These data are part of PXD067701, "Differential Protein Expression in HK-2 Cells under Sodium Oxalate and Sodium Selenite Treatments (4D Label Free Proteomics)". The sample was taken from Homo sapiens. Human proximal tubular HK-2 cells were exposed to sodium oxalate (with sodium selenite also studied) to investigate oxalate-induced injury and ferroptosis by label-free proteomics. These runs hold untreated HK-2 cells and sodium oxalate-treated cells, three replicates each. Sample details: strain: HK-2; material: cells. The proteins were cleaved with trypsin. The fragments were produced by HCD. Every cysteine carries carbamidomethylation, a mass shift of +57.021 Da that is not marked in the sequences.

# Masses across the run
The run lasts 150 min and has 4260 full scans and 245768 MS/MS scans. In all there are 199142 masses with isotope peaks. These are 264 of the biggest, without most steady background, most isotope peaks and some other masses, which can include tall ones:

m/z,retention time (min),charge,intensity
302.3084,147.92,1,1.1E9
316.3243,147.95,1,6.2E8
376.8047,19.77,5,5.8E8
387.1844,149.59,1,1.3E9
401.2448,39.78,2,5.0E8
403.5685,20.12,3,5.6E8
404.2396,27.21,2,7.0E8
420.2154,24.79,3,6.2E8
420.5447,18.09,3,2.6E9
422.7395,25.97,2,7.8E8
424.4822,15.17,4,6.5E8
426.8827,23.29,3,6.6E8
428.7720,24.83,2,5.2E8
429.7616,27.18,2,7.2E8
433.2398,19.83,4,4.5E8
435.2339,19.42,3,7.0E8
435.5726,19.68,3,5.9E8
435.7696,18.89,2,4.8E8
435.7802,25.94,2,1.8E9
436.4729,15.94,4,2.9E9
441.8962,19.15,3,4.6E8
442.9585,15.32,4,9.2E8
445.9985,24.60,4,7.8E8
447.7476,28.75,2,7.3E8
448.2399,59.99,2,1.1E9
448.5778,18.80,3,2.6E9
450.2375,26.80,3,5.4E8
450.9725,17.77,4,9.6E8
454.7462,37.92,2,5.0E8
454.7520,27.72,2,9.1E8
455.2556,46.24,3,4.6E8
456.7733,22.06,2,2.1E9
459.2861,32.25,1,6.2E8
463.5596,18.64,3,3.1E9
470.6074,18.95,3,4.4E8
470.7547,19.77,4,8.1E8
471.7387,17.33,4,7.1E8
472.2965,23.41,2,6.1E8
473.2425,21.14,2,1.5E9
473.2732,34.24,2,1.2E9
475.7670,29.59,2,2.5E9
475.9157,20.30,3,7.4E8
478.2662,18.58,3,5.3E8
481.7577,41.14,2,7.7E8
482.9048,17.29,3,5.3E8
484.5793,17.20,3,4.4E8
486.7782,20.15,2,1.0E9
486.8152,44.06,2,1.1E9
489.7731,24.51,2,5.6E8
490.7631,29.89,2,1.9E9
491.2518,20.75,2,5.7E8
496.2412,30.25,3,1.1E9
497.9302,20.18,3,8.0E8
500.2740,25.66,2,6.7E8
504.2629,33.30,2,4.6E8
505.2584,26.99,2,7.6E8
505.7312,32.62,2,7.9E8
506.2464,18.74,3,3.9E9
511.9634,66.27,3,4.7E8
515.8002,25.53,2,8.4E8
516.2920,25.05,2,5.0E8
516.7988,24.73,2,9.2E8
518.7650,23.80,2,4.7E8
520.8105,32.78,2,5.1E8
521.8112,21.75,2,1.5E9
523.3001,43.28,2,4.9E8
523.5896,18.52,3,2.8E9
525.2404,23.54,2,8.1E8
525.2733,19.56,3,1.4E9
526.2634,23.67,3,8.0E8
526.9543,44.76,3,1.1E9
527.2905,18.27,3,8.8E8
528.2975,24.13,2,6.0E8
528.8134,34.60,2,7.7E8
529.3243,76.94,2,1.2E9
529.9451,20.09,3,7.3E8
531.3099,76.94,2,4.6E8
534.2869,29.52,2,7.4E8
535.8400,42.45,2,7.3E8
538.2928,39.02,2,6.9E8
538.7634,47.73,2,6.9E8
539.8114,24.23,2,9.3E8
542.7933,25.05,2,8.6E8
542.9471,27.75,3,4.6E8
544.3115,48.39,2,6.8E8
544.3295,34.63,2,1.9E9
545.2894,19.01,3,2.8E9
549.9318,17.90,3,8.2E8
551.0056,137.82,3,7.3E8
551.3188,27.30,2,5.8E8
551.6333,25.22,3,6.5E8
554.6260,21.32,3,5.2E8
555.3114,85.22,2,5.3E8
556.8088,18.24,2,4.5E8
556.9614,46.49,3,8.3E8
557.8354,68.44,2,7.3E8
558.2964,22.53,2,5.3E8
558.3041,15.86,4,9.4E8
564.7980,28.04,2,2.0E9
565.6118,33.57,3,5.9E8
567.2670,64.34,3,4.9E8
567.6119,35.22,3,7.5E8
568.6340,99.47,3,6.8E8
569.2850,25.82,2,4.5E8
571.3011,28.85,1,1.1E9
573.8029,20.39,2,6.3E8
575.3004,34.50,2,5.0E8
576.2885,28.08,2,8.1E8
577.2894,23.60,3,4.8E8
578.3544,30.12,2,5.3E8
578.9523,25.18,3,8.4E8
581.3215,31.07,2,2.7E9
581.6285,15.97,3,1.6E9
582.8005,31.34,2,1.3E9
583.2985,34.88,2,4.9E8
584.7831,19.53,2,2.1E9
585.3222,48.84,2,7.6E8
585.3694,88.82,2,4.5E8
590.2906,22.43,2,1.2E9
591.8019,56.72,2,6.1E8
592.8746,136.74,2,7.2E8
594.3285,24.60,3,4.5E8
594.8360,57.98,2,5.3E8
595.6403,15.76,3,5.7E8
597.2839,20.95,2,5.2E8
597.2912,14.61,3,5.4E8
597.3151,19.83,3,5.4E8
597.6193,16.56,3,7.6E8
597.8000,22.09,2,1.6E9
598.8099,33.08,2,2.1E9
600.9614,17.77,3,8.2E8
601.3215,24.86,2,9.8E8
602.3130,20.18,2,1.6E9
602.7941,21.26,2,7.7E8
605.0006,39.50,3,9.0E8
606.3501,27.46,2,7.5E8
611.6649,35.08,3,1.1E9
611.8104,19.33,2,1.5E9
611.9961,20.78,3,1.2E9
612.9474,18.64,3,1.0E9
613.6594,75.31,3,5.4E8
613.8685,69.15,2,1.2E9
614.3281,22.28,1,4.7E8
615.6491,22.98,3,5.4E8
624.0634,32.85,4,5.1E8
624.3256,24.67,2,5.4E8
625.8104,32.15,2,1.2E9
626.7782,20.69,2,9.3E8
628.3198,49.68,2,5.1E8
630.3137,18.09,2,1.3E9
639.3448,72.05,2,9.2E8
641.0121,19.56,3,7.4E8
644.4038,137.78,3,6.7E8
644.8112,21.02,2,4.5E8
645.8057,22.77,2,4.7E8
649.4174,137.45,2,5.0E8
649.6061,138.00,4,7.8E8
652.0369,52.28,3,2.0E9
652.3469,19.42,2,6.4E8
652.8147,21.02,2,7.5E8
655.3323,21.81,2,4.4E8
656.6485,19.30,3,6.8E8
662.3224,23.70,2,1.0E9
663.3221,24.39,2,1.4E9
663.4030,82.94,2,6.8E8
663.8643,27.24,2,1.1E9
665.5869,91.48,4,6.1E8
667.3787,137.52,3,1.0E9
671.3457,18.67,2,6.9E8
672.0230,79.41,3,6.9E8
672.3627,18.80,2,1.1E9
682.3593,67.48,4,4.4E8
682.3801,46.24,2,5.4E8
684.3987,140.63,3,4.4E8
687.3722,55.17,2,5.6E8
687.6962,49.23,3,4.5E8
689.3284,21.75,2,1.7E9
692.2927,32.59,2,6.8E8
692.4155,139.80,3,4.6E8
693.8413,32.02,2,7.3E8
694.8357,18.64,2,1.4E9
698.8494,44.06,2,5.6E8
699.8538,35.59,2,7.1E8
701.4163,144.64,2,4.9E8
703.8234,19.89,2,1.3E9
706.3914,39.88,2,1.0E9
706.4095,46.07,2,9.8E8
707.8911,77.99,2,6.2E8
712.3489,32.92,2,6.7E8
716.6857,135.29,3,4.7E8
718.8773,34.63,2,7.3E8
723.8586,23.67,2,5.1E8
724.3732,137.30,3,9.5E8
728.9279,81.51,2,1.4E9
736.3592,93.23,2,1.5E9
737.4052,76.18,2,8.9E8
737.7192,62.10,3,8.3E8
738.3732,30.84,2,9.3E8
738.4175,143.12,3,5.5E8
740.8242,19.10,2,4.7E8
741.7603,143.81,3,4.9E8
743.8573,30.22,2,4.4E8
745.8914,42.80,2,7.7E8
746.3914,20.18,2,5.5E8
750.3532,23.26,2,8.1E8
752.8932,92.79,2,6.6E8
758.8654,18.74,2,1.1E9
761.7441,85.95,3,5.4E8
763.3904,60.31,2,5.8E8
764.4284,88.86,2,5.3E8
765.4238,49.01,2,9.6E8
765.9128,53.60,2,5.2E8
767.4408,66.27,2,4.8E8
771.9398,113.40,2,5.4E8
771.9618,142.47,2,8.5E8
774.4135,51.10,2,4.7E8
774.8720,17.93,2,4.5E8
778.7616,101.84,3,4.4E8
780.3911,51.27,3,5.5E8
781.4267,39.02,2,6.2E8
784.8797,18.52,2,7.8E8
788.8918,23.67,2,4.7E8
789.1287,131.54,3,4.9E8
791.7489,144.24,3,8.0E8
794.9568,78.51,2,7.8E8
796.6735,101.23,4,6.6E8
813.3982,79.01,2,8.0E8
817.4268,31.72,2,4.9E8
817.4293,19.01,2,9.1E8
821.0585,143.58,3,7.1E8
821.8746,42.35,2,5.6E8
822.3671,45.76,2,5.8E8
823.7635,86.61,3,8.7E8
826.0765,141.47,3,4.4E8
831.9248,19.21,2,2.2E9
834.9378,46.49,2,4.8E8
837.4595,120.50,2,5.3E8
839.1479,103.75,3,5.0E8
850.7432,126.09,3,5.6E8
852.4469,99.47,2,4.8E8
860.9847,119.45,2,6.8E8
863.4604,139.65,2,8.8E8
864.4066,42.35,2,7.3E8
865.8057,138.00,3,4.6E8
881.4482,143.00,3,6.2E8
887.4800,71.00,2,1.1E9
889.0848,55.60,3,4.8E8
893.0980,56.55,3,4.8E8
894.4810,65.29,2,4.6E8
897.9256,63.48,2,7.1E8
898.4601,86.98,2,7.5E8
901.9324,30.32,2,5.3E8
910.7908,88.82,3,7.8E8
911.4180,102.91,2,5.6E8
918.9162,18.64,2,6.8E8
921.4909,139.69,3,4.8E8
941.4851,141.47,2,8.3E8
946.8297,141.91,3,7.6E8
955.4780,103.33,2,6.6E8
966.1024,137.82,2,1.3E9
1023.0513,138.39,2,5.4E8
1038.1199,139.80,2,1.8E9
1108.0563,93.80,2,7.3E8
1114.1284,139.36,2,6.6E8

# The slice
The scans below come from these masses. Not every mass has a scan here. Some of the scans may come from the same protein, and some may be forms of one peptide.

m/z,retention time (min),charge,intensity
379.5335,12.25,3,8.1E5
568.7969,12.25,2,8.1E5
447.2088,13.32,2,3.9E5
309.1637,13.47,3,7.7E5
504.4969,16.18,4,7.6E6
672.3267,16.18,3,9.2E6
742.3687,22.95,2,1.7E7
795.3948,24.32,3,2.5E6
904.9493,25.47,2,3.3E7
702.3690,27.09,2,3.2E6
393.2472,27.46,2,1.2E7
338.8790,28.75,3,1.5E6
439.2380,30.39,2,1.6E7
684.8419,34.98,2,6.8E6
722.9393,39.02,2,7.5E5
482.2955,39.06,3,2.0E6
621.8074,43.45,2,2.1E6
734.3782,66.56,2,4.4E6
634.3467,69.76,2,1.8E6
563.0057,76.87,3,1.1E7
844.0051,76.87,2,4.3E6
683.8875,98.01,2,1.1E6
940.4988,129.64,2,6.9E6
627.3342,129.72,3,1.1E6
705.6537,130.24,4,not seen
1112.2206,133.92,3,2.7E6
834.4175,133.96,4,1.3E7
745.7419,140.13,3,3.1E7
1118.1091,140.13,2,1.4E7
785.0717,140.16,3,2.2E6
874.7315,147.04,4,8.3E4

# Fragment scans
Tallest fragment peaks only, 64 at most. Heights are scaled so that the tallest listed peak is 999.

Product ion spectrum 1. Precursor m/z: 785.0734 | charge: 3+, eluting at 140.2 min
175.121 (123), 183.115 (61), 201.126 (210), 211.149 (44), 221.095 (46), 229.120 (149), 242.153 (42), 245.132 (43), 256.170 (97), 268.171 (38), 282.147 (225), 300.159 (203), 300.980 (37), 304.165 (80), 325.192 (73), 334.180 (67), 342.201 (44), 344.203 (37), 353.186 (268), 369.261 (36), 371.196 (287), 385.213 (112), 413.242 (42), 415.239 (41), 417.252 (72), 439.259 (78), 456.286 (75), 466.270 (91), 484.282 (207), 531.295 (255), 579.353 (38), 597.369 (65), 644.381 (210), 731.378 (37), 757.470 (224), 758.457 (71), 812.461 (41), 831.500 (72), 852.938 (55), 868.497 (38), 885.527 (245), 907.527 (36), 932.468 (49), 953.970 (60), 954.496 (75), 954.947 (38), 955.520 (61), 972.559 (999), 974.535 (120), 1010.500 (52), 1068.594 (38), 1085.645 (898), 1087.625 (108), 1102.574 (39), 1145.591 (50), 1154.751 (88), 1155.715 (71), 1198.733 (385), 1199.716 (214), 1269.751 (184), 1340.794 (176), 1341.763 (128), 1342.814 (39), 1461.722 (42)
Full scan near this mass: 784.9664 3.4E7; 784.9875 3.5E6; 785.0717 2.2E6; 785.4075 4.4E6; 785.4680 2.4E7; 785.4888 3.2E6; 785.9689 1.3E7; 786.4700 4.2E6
Fragment assignments: nothing assigned
Proposed sequence: no reliable match

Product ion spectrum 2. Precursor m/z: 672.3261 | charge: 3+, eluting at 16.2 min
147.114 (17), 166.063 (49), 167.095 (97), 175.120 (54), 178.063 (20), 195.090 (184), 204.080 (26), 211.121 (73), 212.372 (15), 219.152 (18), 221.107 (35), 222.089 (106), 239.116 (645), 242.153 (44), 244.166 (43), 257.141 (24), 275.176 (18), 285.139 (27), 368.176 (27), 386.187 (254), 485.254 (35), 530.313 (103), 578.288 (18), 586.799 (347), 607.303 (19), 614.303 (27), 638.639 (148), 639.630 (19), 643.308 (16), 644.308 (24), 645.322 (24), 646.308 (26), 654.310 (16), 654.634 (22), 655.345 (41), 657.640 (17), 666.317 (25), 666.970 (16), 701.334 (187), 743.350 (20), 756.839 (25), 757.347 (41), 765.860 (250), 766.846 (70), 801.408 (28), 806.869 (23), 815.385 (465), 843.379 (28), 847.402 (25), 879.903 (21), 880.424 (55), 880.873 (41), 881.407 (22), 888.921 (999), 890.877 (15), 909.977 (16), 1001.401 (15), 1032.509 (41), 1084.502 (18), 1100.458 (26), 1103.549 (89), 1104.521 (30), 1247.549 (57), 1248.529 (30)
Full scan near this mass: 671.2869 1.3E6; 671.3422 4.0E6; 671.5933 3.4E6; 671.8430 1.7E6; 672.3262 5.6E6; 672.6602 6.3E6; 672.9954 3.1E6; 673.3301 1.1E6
Fragment assignments: y1 = 175.120, a2 = 211.121, b2-18 = 221.107, b2 = 239.116, internal-QI = 242.153, y4-17(2+) = 257.141, internal-HF = 285.139, b3-18 = 368.176, b3 = 386.187, b4 = 485.254, y4 = 530.313, y10-17(2+) = 578.288, y10(2+) = 586.799, b5 = 614.303, y17(3+) = 638.639, y11(2+) = 644.308, y5 = 645.322, precursor-18(3+) = 666.317, y13(2+) = 701.334, y14-18(2+) = 756.839, y6-17 = 757.347, y14(2+) = 765.860, y15-17(2+) = 806.869, y15(2+) = 815.385, b8 = 843.379, y16-18(2+) = 879.903, y16-17(2+) = 880.424, y16(2+) = 888.921, y9-17 = 1084.502
Proposed sequence: THFVEGGDAGNREDQINR
Confidence: firm, 99%
Protein: Large ribosomal subunit protein uL30 (RPL7, P18124)

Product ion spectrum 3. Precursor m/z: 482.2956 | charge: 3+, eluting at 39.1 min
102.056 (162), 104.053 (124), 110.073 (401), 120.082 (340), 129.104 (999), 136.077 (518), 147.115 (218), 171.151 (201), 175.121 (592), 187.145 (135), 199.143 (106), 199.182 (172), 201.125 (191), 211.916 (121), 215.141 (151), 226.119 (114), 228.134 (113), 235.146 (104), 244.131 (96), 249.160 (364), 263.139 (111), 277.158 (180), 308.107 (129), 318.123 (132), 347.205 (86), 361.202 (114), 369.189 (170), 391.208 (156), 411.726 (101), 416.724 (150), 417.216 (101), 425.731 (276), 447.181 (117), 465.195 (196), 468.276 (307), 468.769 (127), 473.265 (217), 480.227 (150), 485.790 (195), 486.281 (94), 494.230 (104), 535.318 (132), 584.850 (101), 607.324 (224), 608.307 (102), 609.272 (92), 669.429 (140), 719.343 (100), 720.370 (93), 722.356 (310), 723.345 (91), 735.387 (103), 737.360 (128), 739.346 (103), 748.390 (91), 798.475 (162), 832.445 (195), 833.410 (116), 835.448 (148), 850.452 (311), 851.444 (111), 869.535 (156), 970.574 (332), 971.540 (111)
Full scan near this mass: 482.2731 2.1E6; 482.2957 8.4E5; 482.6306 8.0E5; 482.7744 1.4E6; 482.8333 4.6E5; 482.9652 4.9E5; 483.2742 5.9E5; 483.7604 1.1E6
Fragment assignments: Imm-E = 102.056, y1-18 = 129.104, Imm-Y = 136.077, y1 = 147.115, a2 = 249.160, b2 = 277.158, y9(2+) = 485.790, y10(2+) = 535.318, y11(2+) = 584.850, y6 = 669.429, y7 = 798.475, y8 = 869.535, y9 = 970.574
Proposed sequence: IYVVTAEGLRPVK
Confidence: firm, 99%
Protein: DNA damage-binding protein 1 (DDB1, Q16531)

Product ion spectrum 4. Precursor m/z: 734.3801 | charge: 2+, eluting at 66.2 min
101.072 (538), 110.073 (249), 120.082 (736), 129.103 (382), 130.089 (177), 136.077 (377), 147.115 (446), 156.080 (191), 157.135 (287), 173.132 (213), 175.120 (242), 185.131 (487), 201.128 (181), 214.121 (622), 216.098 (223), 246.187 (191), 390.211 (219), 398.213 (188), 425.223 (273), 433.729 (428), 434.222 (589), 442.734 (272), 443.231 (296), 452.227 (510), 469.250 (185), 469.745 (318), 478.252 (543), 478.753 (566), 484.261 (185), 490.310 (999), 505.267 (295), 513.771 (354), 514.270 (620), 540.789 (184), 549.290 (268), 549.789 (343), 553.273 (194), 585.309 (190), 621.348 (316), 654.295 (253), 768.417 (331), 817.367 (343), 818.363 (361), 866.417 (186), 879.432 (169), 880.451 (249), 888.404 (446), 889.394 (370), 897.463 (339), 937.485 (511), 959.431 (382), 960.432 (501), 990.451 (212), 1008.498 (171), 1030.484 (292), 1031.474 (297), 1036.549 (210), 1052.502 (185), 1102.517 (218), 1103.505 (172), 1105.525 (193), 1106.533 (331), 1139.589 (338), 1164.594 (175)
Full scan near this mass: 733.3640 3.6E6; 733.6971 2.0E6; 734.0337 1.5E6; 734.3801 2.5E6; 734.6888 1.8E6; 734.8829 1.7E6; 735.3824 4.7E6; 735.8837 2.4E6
Fragment assignments: Imm-Q = 101.072, Imm-F = 120.082, y1-18 = 129.103, y1-17 = 130.089, y1 = 147.115, a2 = 173.132, b2 = 201.128, y2 = 246.187, b4-18 = 425.223, b4 = 443.231, y4 = 490.310, b5-18 = 553.273, y5 = 621.348, y6 = 768.417, y7-17 = 880.451, y7 = 897.463, b8-18 = 960.432, y8-17 = 1008.498
Proposed sequence: LSQNQEFMPFVK
Confidence: firm, 99%
Protein: Glycine--tRNA ligase (GARS1, P41250)

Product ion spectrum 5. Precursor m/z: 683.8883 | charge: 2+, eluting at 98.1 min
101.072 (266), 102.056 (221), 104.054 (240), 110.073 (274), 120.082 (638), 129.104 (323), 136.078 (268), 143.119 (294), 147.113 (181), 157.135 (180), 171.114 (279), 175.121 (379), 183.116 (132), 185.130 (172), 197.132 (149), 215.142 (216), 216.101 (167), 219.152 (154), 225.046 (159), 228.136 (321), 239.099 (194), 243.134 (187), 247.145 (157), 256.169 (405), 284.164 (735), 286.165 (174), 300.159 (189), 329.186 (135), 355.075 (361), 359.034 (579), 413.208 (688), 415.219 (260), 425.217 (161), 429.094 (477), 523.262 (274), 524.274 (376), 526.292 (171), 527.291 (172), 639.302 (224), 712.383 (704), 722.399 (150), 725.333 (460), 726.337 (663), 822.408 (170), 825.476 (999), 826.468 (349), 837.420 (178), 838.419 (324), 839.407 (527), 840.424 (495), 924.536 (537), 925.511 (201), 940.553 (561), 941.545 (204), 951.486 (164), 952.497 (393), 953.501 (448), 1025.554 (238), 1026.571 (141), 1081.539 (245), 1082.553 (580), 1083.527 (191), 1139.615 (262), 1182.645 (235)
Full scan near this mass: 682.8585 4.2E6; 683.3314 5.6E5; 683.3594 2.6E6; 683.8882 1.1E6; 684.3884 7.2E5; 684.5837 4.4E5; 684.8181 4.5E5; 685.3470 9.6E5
Fragment assignments: Imm-F = 120.082, Imm-Y = 136.078, y1 = 175.121, b2 = 228.136, b4-18 = 425.217, y6 = 712.383, y7 = 825.476, y8 = 924.536, y10 = 1139.615
Proposed sequence: INNTVLGYFIGR
Confidence: fair, 80%
Protein: Glycine--tRNA ligase (GARS1, P41250), if the peptide is right

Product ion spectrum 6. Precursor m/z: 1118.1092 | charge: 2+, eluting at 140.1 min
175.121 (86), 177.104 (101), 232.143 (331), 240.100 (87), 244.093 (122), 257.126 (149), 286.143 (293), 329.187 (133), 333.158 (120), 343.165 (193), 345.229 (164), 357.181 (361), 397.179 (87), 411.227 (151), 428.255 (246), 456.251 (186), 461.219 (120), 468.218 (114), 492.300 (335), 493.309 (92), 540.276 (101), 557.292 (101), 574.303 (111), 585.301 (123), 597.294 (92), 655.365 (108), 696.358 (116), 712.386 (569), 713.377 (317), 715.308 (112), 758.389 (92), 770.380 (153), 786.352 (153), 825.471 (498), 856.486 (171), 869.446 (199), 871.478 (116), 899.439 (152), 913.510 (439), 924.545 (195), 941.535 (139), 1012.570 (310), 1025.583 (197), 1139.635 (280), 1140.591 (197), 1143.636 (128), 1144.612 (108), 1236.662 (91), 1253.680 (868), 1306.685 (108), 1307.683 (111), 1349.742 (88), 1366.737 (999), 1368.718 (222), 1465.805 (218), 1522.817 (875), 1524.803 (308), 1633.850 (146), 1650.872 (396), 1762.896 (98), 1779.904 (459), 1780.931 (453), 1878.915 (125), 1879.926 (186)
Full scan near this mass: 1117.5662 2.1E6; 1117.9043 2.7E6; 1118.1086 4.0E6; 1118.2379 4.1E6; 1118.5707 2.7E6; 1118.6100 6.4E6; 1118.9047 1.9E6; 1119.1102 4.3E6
Fragment assignments: y1 = 175.121, y2 = 232.143, internal-GDA = 244.093, b3 = 286.143, a4 = 329.187, internal-GDAV = 343.165, y3 = 345.229, b4 = 357.181, a5 = 428.255, b5 = 456.251, y4 = 492.300, b6 = 585.301, y5 = 655.365, y6 = 712.386, b8 = 770.380, y7 = 825.471, b9 = 869.446, y8 = 924.545, y9 = 1025.583, y10 = 1139.635, y11-17 = 1236.662, y11 = 1253.680, y12-17 = 1349.742
Proposed sequence: LGDAVEQGVINNTVLGYFIGR
Confidence: firm, 99%
Protein: Glycine--tRNA ligase (GARS1, P41250)

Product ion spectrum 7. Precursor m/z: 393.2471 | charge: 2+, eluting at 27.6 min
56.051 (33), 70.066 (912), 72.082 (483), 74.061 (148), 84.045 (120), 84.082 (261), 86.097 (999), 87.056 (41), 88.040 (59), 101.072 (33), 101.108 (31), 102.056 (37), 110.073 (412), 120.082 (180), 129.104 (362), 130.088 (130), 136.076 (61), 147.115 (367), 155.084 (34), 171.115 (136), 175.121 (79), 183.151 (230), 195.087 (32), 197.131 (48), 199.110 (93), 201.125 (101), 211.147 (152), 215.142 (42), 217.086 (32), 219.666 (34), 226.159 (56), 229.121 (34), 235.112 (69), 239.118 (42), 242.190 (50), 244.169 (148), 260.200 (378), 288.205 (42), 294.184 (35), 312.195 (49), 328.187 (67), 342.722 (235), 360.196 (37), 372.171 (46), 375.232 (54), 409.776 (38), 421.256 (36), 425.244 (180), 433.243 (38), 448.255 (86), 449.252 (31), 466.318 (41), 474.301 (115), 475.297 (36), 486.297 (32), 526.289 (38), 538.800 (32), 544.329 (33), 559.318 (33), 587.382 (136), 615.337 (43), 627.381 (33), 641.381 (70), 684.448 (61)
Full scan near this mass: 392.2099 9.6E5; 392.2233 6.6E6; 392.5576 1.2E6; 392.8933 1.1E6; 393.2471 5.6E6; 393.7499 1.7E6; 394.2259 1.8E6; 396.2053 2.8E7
Fragment assignments: Imm-P = 70.066, Imm-V = 72.082, a1 = 74.061, Imm-K-17 = 84.082, Imm-L/I = 86.097, Imm-D = 88.040, Imm-K = 101.108, y1-18 = 129.104, y1-17 = 130.088, y1 = 147.115, a2 = 171.115, internal-PL-28 = 183.151, b2 = 199.110, internal-LD-28 = 201.125, internal-PL = 211.147, internal-LD = 229.121, y2-18 = 242.190, y2 = 260.200, b3-18 = 294.184, b3 = 312.195, y6(2+) = 342.722, internal-PLDV = 425.244, y4 = 474.301, b5 = 526.289, y5 = 587.382
Proposed sequence: TPLDVIK
Confidence: good, 90%
Also possible: TPLDVLK [speculative, 5%]
Protein: Tricarboxylate transport protein, mitochondrial (SLC25A1, P53007) (or a close relative)

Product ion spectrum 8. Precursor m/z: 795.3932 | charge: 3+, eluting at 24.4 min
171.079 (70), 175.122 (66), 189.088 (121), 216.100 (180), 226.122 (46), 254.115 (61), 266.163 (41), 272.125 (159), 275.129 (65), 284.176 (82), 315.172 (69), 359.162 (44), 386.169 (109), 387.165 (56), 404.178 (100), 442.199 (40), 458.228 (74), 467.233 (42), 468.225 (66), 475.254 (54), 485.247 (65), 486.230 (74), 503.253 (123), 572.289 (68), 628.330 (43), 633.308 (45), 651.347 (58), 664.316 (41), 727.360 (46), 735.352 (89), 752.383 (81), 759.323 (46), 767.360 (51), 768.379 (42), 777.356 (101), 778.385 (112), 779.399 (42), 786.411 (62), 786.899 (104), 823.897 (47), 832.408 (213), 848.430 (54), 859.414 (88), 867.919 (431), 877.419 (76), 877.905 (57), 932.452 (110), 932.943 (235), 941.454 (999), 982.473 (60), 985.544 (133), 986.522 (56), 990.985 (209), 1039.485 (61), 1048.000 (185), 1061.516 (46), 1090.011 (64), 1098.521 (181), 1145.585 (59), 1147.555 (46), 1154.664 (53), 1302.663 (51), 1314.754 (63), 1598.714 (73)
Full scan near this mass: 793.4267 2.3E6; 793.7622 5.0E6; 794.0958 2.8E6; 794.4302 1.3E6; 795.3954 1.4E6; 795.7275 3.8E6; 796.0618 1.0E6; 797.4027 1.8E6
Fragment assignments: b2-18 = 171.079, b2 = 189.088, internal-TN = 216.100, y2-18 = 266.163, b3-18 = 272.125, y2 = 284.176, b4-18 = 386.169, b4 = 404.178, y4-18 = 467.233, y4-17 = 468.225, a5 = 475.254, y4 = 485.247, b5 = 503.253, y5 = 572.289, y11(2+) = 651.347, y6 = 735.352, y13(2+) = 752.383, y14-17(2+) = 823.897, y14(2+) = 832.408, y7 = 848.430, y15-17(2+) = 859.414, y15(2+) = 867.919, y16-18(2+) = 932.452, y16-17(2+) = 932.943, y16(2+) = 941.454, y17-17(2+) = 982.473, y17(2+) = 990.985, y18-17(2+) = 1039.485, y18(2+) = 1048.000, y19-17(2+) = 1090.011, y19(2+) = 1098.521, y10 = 1145.585
Proposed sequence: STTNVFACSDRPTVIYSSNHK
Confidence: firm, 99%
Protein: DNA damage-binding protein 1 (DDB1, Q16531)

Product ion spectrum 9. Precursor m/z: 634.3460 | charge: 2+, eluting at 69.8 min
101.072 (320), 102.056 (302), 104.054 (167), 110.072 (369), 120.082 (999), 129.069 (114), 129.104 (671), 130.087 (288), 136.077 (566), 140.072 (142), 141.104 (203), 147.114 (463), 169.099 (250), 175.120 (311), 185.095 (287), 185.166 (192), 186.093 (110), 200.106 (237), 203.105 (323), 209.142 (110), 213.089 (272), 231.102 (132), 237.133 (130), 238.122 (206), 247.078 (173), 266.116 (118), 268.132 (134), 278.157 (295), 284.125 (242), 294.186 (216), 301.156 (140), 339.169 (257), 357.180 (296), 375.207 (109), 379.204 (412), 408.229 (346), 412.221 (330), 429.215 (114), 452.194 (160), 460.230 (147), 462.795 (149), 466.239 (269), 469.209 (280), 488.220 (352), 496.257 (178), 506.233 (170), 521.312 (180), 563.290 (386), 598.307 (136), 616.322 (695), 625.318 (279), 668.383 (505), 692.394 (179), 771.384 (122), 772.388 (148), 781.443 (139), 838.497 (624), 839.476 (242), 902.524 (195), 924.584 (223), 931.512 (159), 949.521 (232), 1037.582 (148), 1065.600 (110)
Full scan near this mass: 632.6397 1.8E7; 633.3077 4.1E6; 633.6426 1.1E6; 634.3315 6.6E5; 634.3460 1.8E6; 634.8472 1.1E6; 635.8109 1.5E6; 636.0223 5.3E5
Fragment assignments: Imm-Q = 101.072, a1 = 102.056, Imm-F = 120.082, y1-18 = 129.104, y1-17 = 130.087, y1 = 147.114, a2 = 203.105, b2-18 = 213.089, b2 = 231.102, b3-18 = 284.125, y2 = 294.186, internal-TAQ = 301.156, internal-FLN = 375.207, y3 = 408.229, b5-18 = 469.209, y4 = 521.312, y5 = 668.383, y7 = 838.497, y8-17 = 949.521, y9 = 1037.582
Proposed sequence: ETAQGIFLNFK
Confidence: firm, 99%
Protein: Glycine--tRNA ligase (GARS1, P41250)

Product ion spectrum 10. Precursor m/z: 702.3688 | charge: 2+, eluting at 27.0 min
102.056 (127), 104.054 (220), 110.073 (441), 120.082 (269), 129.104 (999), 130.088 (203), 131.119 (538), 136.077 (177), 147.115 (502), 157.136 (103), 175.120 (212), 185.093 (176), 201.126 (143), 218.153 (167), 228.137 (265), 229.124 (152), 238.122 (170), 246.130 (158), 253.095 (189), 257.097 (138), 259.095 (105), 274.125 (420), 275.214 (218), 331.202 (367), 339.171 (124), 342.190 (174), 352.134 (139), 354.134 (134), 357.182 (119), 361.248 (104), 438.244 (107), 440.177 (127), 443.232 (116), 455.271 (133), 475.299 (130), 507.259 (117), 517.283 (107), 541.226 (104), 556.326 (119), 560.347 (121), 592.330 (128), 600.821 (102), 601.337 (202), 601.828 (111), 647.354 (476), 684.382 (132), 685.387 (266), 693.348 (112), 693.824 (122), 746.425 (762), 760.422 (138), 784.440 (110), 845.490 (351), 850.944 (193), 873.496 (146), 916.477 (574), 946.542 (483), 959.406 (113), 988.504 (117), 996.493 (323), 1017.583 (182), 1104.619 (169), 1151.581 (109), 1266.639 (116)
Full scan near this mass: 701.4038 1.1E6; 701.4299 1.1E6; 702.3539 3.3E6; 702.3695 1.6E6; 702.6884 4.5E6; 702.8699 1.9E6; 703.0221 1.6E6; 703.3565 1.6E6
Fragment assignments: y1 = 175.120, internal-PSAT = 357.182, b5-18 = 440.177, b6-18 = 541.226, y12-18(2+) = 592.330, y12(2+) = 601.337, y6 = 647.354, y7 = 746.425, y8 = 845.490, y9 = 946.542, b11-18 = 996.493, y10 = 1017.583, y11 = 1104.619
Proposed sequence: DSPSATVVSAVQSR
Confidence: firm, 99%
Protein: Keratin, type II cytoskeletal 80 (KRT80, Q6KB66) (or a close relative), a common contaminant

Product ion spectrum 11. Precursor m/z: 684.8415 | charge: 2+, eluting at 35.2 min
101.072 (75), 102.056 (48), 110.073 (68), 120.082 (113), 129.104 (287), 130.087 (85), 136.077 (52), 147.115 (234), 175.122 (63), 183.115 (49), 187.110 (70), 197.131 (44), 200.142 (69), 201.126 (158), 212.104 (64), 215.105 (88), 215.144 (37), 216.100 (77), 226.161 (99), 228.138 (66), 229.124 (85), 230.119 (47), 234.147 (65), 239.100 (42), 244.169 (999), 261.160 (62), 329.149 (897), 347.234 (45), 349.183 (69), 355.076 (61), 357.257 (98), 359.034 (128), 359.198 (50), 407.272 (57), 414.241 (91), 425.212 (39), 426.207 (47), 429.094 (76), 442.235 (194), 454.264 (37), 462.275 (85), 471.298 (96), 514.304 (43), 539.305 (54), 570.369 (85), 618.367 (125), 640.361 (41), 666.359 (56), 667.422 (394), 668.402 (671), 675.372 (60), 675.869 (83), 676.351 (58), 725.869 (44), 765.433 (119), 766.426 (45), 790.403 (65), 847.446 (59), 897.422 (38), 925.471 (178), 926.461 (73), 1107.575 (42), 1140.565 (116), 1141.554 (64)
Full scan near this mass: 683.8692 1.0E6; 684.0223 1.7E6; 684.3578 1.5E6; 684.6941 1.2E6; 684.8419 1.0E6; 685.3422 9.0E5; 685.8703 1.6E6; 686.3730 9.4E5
Fragment assignments: Imm-Q = 101.072, a1 = 102.056, Imm-F = 120.082, y1 = 175.122, a2 = 201.126, b2 = 229.124, b4-18 = 426.207, y4 = 462.275, y6 = 618.367, y7 = 765.433, y8 = 925.471, y10 = 1140.565
Proposed sequence: EVSQCFGVLSSR
Confidence: good, 90%
Protein: DNA damage-binding protein 1 (DDB1, Q16531)

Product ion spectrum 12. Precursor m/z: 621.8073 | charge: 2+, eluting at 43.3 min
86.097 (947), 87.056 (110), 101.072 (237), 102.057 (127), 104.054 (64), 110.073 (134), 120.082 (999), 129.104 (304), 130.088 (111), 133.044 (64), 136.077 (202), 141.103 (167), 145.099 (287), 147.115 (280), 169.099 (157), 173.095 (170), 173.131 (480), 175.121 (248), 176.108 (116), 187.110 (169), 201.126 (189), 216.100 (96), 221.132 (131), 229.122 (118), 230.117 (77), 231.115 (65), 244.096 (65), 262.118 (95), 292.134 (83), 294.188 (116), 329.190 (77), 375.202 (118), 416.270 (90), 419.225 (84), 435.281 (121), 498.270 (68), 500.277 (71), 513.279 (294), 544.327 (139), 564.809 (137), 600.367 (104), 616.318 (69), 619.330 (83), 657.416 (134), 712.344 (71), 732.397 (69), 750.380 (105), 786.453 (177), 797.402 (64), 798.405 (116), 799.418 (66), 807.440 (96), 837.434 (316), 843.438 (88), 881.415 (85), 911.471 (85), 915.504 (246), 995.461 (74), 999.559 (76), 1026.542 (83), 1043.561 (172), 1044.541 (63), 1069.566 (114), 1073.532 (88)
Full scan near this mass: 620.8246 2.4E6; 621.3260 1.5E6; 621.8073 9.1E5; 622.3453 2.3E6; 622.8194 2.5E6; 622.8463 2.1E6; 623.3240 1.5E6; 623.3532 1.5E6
Fragment assignments: Imm-N = 87.056, Imm-Q = 101.072, Imm-F = 120.082, y1-18 = 129.104, y1-17 = 130.088, y1 = 147.115, b3 = 292.134, y4 = 498.270, y7 = 837.434
Proposed sequence: SGFNPNQGFFK
Confidence: fair, 65%
Protein: Ubiquitin-protein ligase E3C (UBE3C, Q15386), if the peptide is right

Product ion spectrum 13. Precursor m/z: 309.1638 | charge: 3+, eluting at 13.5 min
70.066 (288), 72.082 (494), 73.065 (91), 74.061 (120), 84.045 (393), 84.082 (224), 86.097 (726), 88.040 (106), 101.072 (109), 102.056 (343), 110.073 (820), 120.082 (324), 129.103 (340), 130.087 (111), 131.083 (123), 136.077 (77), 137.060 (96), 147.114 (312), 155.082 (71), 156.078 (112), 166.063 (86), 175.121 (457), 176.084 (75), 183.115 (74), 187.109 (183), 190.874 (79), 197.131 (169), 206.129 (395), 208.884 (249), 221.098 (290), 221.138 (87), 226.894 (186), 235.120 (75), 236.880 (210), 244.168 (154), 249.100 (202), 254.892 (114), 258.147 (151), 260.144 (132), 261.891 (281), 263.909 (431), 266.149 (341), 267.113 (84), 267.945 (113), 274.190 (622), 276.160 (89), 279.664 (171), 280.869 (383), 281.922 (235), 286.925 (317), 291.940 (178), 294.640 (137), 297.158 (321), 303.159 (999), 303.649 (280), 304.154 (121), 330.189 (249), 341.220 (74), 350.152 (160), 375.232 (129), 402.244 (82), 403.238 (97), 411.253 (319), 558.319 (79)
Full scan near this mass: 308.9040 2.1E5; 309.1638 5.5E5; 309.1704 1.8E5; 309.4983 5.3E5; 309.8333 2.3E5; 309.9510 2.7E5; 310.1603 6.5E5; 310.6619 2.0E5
Fragment assignments: Imm-V = 72.082, Imm-T = 74.061, Imm-E-18 = 84.045, a1 = 102.056, Imm-H = 110.073, Imm-F = 120.082, y1 = 175.121, y3(2+) = 206.129, b2-18 = 249.100, y6(3+) = 266.149, b2 = 267.113, y2 = 274.190, y4(2+) = 279.664, precursor-18(3+) = 303.159, y5(2+) = 330.189, b3-18 = 350.152, y3 = 411.253, y4 = 558.319
Proposed sequence: EHTFHVR
Confidence: firm, 98%
Protein: Glycine--tRNA ligase (GARS1, P41250)

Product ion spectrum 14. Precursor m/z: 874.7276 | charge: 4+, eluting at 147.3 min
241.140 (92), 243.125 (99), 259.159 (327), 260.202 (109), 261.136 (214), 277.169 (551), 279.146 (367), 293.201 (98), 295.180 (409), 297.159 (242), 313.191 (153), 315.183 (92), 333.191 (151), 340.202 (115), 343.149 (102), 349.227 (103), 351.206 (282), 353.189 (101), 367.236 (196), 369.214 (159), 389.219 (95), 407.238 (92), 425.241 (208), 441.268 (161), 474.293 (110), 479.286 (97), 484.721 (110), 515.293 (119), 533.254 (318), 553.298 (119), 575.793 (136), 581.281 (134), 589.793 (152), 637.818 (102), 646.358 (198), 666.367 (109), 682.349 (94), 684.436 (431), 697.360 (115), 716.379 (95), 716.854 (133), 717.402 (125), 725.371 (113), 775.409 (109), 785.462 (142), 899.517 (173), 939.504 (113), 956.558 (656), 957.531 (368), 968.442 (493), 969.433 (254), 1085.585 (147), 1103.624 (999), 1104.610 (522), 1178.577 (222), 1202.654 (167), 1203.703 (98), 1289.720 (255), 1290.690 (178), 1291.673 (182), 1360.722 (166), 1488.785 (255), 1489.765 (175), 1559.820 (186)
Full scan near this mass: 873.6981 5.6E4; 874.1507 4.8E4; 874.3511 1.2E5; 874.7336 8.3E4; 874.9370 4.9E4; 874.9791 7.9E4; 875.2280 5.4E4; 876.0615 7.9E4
Fragment assignments: y2 = 260.202, internal-GAIA = 313.191, internal-PNK = 340.202, internal-PMN = 343.149, internal-FGAI = 389.219, internal-PLDV = 425.241, y8-18(2+) = 441.268, y4 = 474.293, b9(2+) = 484.721, b10(2+) = 533.254, b11-17(2+) = 581.281, b11(2+) = 589.793, b12-17(2+) = 637.818, internal-PMNPLI = 666.367, y6 = 684.436, b14-17(2+) = 716.854, b14(2+) = 725.371, y7 = 785.462, y8 = 899.517, y9-17 = 939.504, y9 = 956.558, b9 = 968.442, y10-18 = 1085.585, y10 = 1103.624, b11 = 1178.577, y12 = 1289.720, b12 = 1291.673, y13 = 1360.722, y15 = 1488.785, y16 = 1559.820
Proposed sequence: GDNPNKPMNPLITGVFGAIAGAASVFGNTPLDVIK
Confidence: good, 90%
Protein: Tricarboxylate transport protein, mitochondrial (SLC25A1, P53007)

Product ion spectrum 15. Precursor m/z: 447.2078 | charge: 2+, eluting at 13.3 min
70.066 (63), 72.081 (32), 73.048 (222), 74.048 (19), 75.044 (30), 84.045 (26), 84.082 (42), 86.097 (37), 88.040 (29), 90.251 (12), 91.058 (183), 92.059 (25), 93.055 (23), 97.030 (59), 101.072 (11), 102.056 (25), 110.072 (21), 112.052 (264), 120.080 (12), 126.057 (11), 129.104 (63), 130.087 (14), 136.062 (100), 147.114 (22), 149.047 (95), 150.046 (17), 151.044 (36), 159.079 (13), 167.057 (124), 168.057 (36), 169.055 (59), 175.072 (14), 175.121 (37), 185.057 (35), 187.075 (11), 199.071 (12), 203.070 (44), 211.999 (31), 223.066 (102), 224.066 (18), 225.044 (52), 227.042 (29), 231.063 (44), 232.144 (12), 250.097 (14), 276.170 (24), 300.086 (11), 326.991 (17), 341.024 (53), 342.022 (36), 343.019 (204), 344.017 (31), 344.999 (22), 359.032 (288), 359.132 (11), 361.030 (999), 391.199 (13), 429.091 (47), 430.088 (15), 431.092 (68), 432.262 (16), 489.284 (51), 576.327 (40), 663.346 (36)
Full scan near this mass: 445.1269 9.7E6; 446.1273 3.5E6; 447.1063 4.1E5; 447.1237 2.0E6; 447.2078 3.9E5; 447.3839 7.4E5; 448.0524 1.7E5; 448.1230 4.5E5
Fragment assignments: Imm-L/I = 86.097, a1 = 88.040, y1 = 175.121, a2 = 203.070, b2 = 231.063, y2 = 232.144, b3-18 = 300.086, y4 = 432.262, y5 = 489.284, y7 = 663.346
Proposed sequence: DDSSGSIGR
Confidence: fair, 80%
Protein: Glycine--tRNA ligase (GARS1, P41250), if the peptide is right

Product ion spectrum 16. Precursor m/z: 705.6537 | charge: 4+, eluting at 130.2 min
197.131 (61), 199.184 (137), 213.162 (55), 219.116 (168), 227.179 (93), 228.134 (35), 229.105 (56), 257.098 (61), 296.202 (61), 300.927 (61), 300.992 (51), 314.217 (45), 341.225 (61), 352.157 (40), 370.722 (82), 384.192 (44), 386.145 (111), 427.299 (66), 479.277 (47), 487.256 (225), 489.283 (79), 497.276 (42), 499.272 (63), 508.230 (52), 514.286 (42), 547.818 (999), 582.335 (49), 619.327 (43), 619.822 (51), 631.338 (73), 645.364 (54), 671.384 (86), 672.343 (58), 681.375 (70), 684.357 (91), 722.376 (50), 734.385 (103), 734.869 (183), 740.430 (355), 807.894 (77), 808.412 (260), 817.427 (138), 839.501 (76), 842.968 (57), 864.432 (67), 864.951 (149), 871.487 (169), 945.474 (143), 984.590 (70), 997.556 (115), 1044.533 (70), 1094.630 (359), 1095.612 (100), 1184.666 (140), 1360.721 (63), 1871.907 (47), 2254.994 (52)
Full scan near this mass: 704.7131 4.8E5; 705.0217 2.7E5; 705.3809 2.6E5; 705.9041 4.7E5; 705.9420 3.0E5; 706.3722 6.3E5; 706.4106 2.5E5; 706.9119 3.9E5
Fragment assignments: b2 = 213.162, b3 = 341.225, y7(2+) = 370.722, b9(2+) = 489.283, b12(2+) = 631.338, y7 = 740.430, y8 = 839.501, y25(2+) = 1360.721
Proposed sequence: VLQAIDSIHQVGVYCLALVPANTLPK
Confidence: good, 90%
Protein: Disco-interacting protein 2 homolog B (DIP2B, Q9P265) (or a close relative)

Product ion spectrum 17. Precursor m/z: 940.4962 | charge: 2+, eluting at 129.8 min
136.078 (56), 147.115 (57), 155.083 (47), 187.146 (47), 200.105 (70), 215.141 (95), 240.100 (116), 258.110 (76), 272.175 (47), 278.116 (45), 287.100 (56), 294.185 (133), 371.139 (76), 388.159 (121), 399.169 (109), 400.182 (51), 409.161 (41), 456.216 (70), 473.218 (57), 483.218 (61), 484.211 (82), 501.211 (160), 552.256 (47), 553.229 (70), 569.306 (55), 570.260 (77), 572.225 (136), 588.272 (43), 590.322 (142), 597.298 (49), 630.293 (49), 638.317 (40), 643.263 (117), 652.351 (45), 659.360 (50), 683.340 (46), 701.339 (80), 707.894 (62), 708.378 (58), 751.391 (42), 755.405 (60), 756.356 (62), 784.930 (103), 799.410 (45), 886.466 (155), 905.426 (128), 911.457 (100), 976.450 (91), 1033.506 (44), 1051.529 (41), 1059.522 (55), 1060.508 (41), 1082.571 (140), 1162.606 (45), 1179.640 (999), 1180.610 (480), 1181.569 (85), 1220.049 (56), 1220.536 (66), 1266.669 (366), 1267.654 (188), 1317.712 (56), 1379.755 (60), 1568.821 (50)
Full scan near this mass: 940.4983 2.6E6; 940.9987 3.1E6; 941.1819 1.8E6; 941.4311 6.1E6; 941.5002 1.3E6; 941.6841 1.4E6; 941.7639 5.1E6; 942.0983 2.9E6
Fragment assignments: y1 = 147.115, a2 = 187.146, b2 = 215.141, internal-GND = 287.100, y2 = 294.185, b5-18 = 483.218, b5-17 = 484.211, y10(2+) = 590.322, b6-17 = 597.298, y5 = 652.351, b7-18 = 683.340, y7 = 886.466, y9 = 1082.571, y10-17 = 1162.606, y10 = 1179.640, y11 = 1266.669, y12 = 1379.755
Proposed sequence: ITGNDLSPPVSFNLMFK
Confidence: firm, 99%
Protein: Glycine--tRNA ligase (GARS1, P41250)

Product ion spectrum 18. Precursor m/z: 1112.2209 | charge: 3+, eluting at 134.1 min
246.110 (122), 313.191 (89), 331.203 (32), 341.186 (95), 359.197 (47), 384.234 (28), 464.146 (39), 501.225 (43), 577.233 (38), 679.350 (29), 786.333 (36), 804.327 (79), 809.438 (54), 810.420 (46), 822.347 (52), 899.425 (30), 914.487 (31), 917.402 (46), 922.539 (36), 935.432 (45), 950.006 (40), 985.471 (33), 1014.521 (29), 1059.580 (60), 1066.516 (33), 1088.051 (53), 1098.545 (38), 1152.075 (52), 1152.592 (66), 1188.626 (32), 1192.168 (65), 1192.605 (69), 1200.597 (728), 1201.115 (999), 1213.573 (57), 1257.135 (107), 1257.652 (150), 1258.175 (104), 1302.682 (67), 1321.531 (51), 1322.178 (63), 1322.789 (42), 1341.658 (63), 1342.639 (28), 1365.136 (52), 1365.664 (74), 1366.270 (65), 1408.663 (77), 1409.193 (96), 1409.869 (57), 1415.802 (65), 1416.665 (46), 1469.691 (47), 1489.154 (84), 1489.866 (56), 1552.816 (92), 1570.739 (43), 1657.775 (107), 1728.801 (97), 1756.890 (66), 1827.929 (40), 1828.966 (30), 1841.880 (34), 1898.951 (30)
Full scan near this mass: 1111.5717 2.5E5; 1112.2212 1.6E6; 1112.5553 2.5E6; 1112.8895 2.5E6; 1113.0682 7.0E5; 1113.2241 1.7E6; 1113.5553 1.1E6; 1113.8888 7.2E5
Fragment assignments: b3 = 246.110, b4-18 = 341.186, b4 = 359.197, internal-CSSE = 464.146, b5-18 = 501.225, b8-18 = 804.327, y6 = 809.438, b8 = 822.347, y15(2+) = 914.487, b9-18 = 917.402, y7 = 922.539, b9 = 935.432, y16(2+) = 950.006, y17(2+) = 1014.521, y8 = 1059.580, y18(2+) = 1088.051, y20(2+) = 1152.075, y9 = 1188.626, y21(2+) = 1200.597, y22(2+) = 1257.135, y10 = 1302.682, y12 = 1552.816, y14 = 1756.890, y15 = 1827.929, y16 = 1898.951
Proposed sequence: SGTICSSELPGAFEAAGFHLNEHLYNMIIR
Confidence: firm, 99%
Protein: Calpain small subunit 1 (CAPNS1, P04632)
Another precursor seems to contribute: LQAALASTQQFQQMFDELR, 2+, precursor 1113.07. Ions: b3 = 313.191, y5 = 679.350, y9 = 1213.573, y11 = 1469.691, y12 = 1570.739, y13 = 1657.775, y14 = 1728.801

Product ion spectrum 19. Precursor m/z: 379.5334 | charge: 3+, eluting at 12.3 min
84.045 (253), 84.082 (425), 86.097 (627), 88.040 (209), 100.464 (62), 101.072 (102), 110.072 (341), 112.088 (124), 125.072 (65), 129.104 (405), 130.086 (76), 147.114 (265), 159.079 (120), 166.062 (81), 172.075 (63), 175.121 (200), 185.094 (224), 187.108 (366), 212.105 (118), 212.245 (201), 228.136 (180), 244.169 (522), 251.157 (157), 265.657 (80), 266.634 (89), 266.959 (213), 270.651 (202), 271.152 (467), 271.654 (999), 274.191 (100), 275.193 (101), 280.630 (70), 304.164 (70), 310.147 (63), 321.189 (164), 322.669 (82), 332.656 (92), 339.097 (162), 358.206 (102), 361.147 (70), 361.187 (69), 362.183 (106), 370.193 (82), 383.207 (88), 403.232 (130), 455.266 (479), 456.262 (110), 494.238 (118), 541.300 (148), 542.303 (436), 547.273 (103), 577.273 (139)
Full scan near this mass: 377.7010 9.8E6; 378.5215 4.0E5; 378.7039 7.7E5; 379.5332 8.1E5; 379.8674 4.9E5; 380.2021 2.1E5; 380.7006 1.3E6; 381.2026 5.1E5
Fragment assignments: Imm-Q-17 = 84.045, Imm-K-17 = 84.082, Imm-L/I = 86.097, Imm-D = 88.040, Imm-Q = 101.072, Imm-H = 110.072, y1-18 = 129.104, y1-17 = 130.086, y1 = 147.114, internal-SP = 185.094, internal-PN = 212.105, y4(2+) = 228.136, y2 = 244.169, b2 = 251.157, y5(2+) = 271.654, b6-18(2+) = 332.656, y3 = 358.206, y4 = 455.266, b4 = 494.238, y5 = 542.303, b5-18 = 577.273
Proposed sequence: IHDQTSPNPK
Confidence: firm, 99%
Protein: Tricarboxylate transport protein, mitochondrial (SLC25A1, P53007)

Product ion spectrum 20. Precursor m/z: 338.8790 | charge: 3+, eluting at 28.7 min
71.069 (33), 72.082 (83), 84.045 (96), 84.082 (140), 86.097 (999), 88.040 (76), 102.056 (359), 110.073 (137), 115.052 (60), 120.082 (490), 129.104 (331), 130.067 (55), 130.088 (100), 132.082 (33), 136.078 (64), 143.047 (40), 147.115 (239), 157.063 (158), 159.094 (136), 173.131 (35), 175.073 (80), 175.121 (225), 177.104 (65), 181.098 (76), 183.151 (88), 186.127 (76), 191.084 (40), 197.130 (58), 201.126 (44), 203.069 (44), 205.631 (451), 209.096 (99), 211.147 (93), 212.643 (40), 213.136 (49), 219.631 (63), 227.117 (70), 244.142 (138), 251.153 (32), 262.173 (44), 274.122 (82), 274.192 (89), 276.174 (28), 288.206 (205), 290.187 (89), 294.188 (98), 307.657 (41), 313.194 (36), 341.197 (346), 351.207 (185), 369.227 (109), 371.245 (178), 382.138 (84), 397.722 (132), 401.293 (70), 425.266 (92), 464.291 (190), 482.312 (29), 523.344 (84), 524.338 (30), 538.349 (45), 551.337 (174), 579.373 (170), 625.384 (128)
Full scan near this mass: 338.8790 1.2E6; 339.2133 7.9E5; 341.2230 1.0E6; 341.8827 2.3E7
Fragment assignments: Imm-K-17 = 84.082, Imm-L/I = 86.097, Imm-F = 120.082, y1-18 = 129.104, y1-17 = 130.088, y1 = 147.115, b4(2+) = 219.631, b2-17 = 227.117, b2 = 244.142, b5(2+) = 276.174, y2 = 294.188, b3 = 341.197, y3 = 351.207, y4 = 464.291, a5 = 523.344, b5 = 551.337
Proposed sequence: SRPPLLGFK
Confidence: firm, 99%
Protein: Ubiquitin-protein ligase E3C (UBE3C, Q15386)

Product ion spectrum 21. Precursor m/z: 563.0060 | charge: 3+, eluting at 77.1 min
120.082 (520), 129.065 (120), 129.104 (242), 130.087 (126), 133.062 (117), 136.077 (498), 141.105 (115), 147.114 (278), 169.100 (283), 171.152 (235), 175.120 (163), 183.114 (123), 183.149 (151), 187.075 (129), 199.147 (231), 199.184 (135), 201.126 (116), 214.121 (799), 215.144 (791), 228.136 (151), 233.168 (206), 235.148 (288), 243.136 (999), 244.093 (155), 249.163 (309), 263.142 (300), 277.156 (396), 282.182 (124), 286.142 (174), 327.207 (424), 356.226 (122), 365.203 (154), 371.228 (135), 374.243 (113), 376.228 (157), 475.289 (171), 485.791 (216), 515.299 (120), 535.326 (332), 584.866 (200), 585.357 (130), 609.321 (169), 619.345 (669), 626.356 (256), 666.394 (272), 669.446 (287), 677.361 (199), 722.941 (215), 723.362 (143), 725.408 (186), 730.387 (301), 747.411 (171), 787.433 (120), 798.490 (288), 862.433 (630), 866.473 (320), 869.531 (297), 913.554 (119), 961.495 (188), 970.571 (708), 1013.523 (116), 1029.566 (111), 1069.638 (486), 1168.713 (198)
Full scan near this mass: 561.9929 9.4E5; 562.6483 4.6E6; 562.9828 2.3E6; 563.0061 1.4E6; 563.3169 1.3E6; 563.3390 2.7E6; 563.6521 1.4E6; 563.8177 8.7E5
Compared with scan 3, the neutral mass is about 242.13 Da heavier. The peaks in common include that scan's y1, y7, y8, y9, y9(2+) and y10(2+).
Fragment assignments: y1-18 = 129.104, y1-17 = 130.087, Imm-Y = 136.077, y1 = 147.114, a2 = 215.144, b2 = 243.136, b3 = 356.226, internal-IYV = 376.228, y9(2+) = 485.791, y10(2+) = 535.326, y11(2+) = 584.866, y12(2+) = 666.394, y6 = 669.446, y13(2+) = 722.941, y7 = 798.490, y8 = 869.531, y9 = 970.571, y10 = 1069.638, y11 = 1168.713
Proposed sequence: LEIYVVTAEGLRPVK
Confidence: firm, 99%
Protein: DNA damage-binding protein 1 (DDB1, Q16531)
Another precursor seems to contribute: VNIIGEVVDQGSTNLK, 3+, precursor 562.65. Ions: b2 = 214.121, b3 = 327.207, y3 = 374.243, y4 = 475.289, y6 = 619.345, b6 = 626.356, y7 = 747.411, y8 = 862.433

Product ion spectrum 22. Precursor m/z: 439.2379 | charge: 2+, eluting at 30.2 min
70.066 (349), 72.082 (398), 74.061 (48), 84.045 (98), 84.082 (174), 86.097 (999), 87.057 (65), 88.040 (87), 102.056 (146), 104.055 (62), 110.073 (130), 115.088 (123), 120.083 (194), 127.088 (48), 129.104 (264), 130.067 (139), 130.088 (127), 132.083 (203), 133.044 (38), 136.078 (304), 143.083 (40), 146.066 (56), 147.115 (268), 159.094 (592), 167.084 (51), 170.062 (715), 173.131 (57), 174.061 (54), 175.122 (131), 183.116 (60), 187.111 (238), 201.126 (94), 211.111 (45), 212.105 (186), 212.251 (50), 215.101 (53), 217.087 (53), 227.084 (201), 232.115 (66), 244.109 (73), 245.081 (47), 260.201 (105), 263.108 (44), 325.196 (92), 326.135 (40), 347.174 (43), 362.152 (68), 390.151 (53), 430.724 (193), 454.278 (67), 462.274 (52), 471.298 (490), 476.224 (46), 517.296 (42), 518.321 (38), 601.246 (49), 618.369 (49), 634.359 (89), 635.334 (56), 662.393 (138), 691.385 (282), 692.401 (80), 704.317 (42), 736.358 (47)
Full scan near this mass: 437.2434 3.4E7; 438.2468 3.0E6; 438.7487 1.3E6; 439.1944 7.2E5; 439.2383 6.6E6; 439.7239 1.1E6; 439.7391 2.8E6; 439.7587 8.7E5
Fragment assignments: Imm-P = 70.066, Imm-K-17 = 84.082, Imm-L/I = 86.097, Imm-N = 87.057, y1-18 = 129.104, y1-17 = 130.088, Imm-Y = 136.078, y1 = 147.115, Imm-W = 159.094, internal-PN = 212.105, b2 = 244.109, y2 = 260.201, precursor-17(2+) = 430.724, y4-17 = 454.278, y4 = 471.298, b5-17 = 601.246, y5 = 634.359, y6 = 691.385
Proposed sequence: WGYPNLK
Confidence: firm, 98%
Protein: Large ribosomal subunit protein uL30 (RPL7, P18124)

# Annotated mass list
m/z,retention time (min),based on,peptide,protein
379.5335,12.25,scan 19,IHDQTSPNPK,SLC25A1
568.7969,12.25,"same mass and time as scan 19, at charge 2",IHDQTSPNPK,SLC25A1
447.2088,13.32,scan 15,DDSSGSIGR (uncertain),"GARS1, if the peptide is right"
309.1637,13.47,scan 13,EHTFHVR,GARS1
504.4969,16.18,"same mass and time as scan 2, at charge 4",THFVEGGDAGNREDQINR,RPL7
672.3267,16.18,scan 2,THFVEGGDAGNREDQINR,RPL7
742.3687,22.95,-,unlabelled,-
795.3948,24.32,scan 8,STTNVFACSDRPTVIYSSNHK,DDB1
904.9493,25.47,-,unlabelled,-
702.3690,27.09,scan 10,DSPSATVVSAVQSR,"KRT80 (or a close relative), a contaminant"
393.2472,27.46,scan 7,TPLDVIK,SLC25A1 (or a close relative)
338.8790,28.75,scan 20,SRPPLLGFK,UBE3C
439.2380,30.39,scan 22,WGYPNLK,RPL7
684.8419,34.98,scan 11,EVSQCFGVLSSR,DDB1
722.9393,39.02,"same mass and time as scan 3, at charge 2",IYVVTAEGLRPVK,DDB1
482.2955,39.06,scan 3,IYVVTAEGLRPVK,DDB1
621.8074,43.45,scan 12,SGFNPNQGFFK (uncertain),"UBE3C, if the peptide is right"
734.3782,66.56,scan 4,LSQNQEFMPFVK,GARS1
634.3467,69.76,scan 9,ETAQGIFLNFK,GARS1
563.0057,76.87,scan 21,LEIYVVTAEGLRPVK,DDB1
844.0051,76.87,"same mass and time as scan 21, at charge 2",LEIYVVTAEGLRPVK,DDB1
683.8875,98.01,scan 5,INNTVLGYFIGR (uncertain),"GARS1, if the peptide is right"
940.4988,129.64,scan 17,ITGNDLSPPVSFNLMFK,GARS1
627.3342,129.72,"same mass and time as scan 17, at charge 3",ITGNDLSPPVSFNLMFK,GARS1
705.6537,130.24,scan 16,VLQAIDSIHQVGVYCLALVPANTLPK,DIP2B (or a close relative)
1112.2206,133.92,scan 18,SGTICSSELPGAFEAAGFHLNEHLYNMIIR,CAPNS1
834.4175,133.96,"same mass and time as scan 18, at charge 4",SGTICSSELPGAFEAAGFHLNEHLYNMIIR,CAPNS1
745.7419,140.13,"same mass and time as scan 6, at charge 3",LGDAVEQGVINNTVLGYFIGR,GARS1
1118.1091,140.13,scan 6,LGDAVEQGVINNTVLGYFIGR,GARS1
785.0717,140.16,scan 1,unlabelled,-
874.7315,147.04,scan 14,GDNPNKPMNPLITGVFGAIAGAASVFGNTPLDVIK,SLC25A1

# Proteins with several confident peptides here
- Scans 2 and 22: 2 peptides of Large ribosomal subunit protein uL30 (RPL7, P18124). These scans cover residues 142-148 and 225-242 of its 248 residues.
- Scans 3, 8, 11 and 21: 4 peptides of DNA damage-binding protein 1 (DDB1, Q16531). These scans cover residues 39-53, 645-665 and 728-739 of its 1140 residues.
- Scans 4, 6, 9, 13 and 17: 5 peptides of Glycine--tRNA ligase (GARS1, P41250). These scans cover residues 267-283, 299-309, 392-412, 590-596 and 621-632 of its 739 residues. Scans 5 and 15 may belong here too.
- Scans 7, 14 and 19: 3 peptides of Tricarboxylate transport protein, mitochondrial (SLC25A1, P53007). These scans cover residues 151-160 and 211-245 of its 311 residues. 1 of the peptides could also come from a close relative.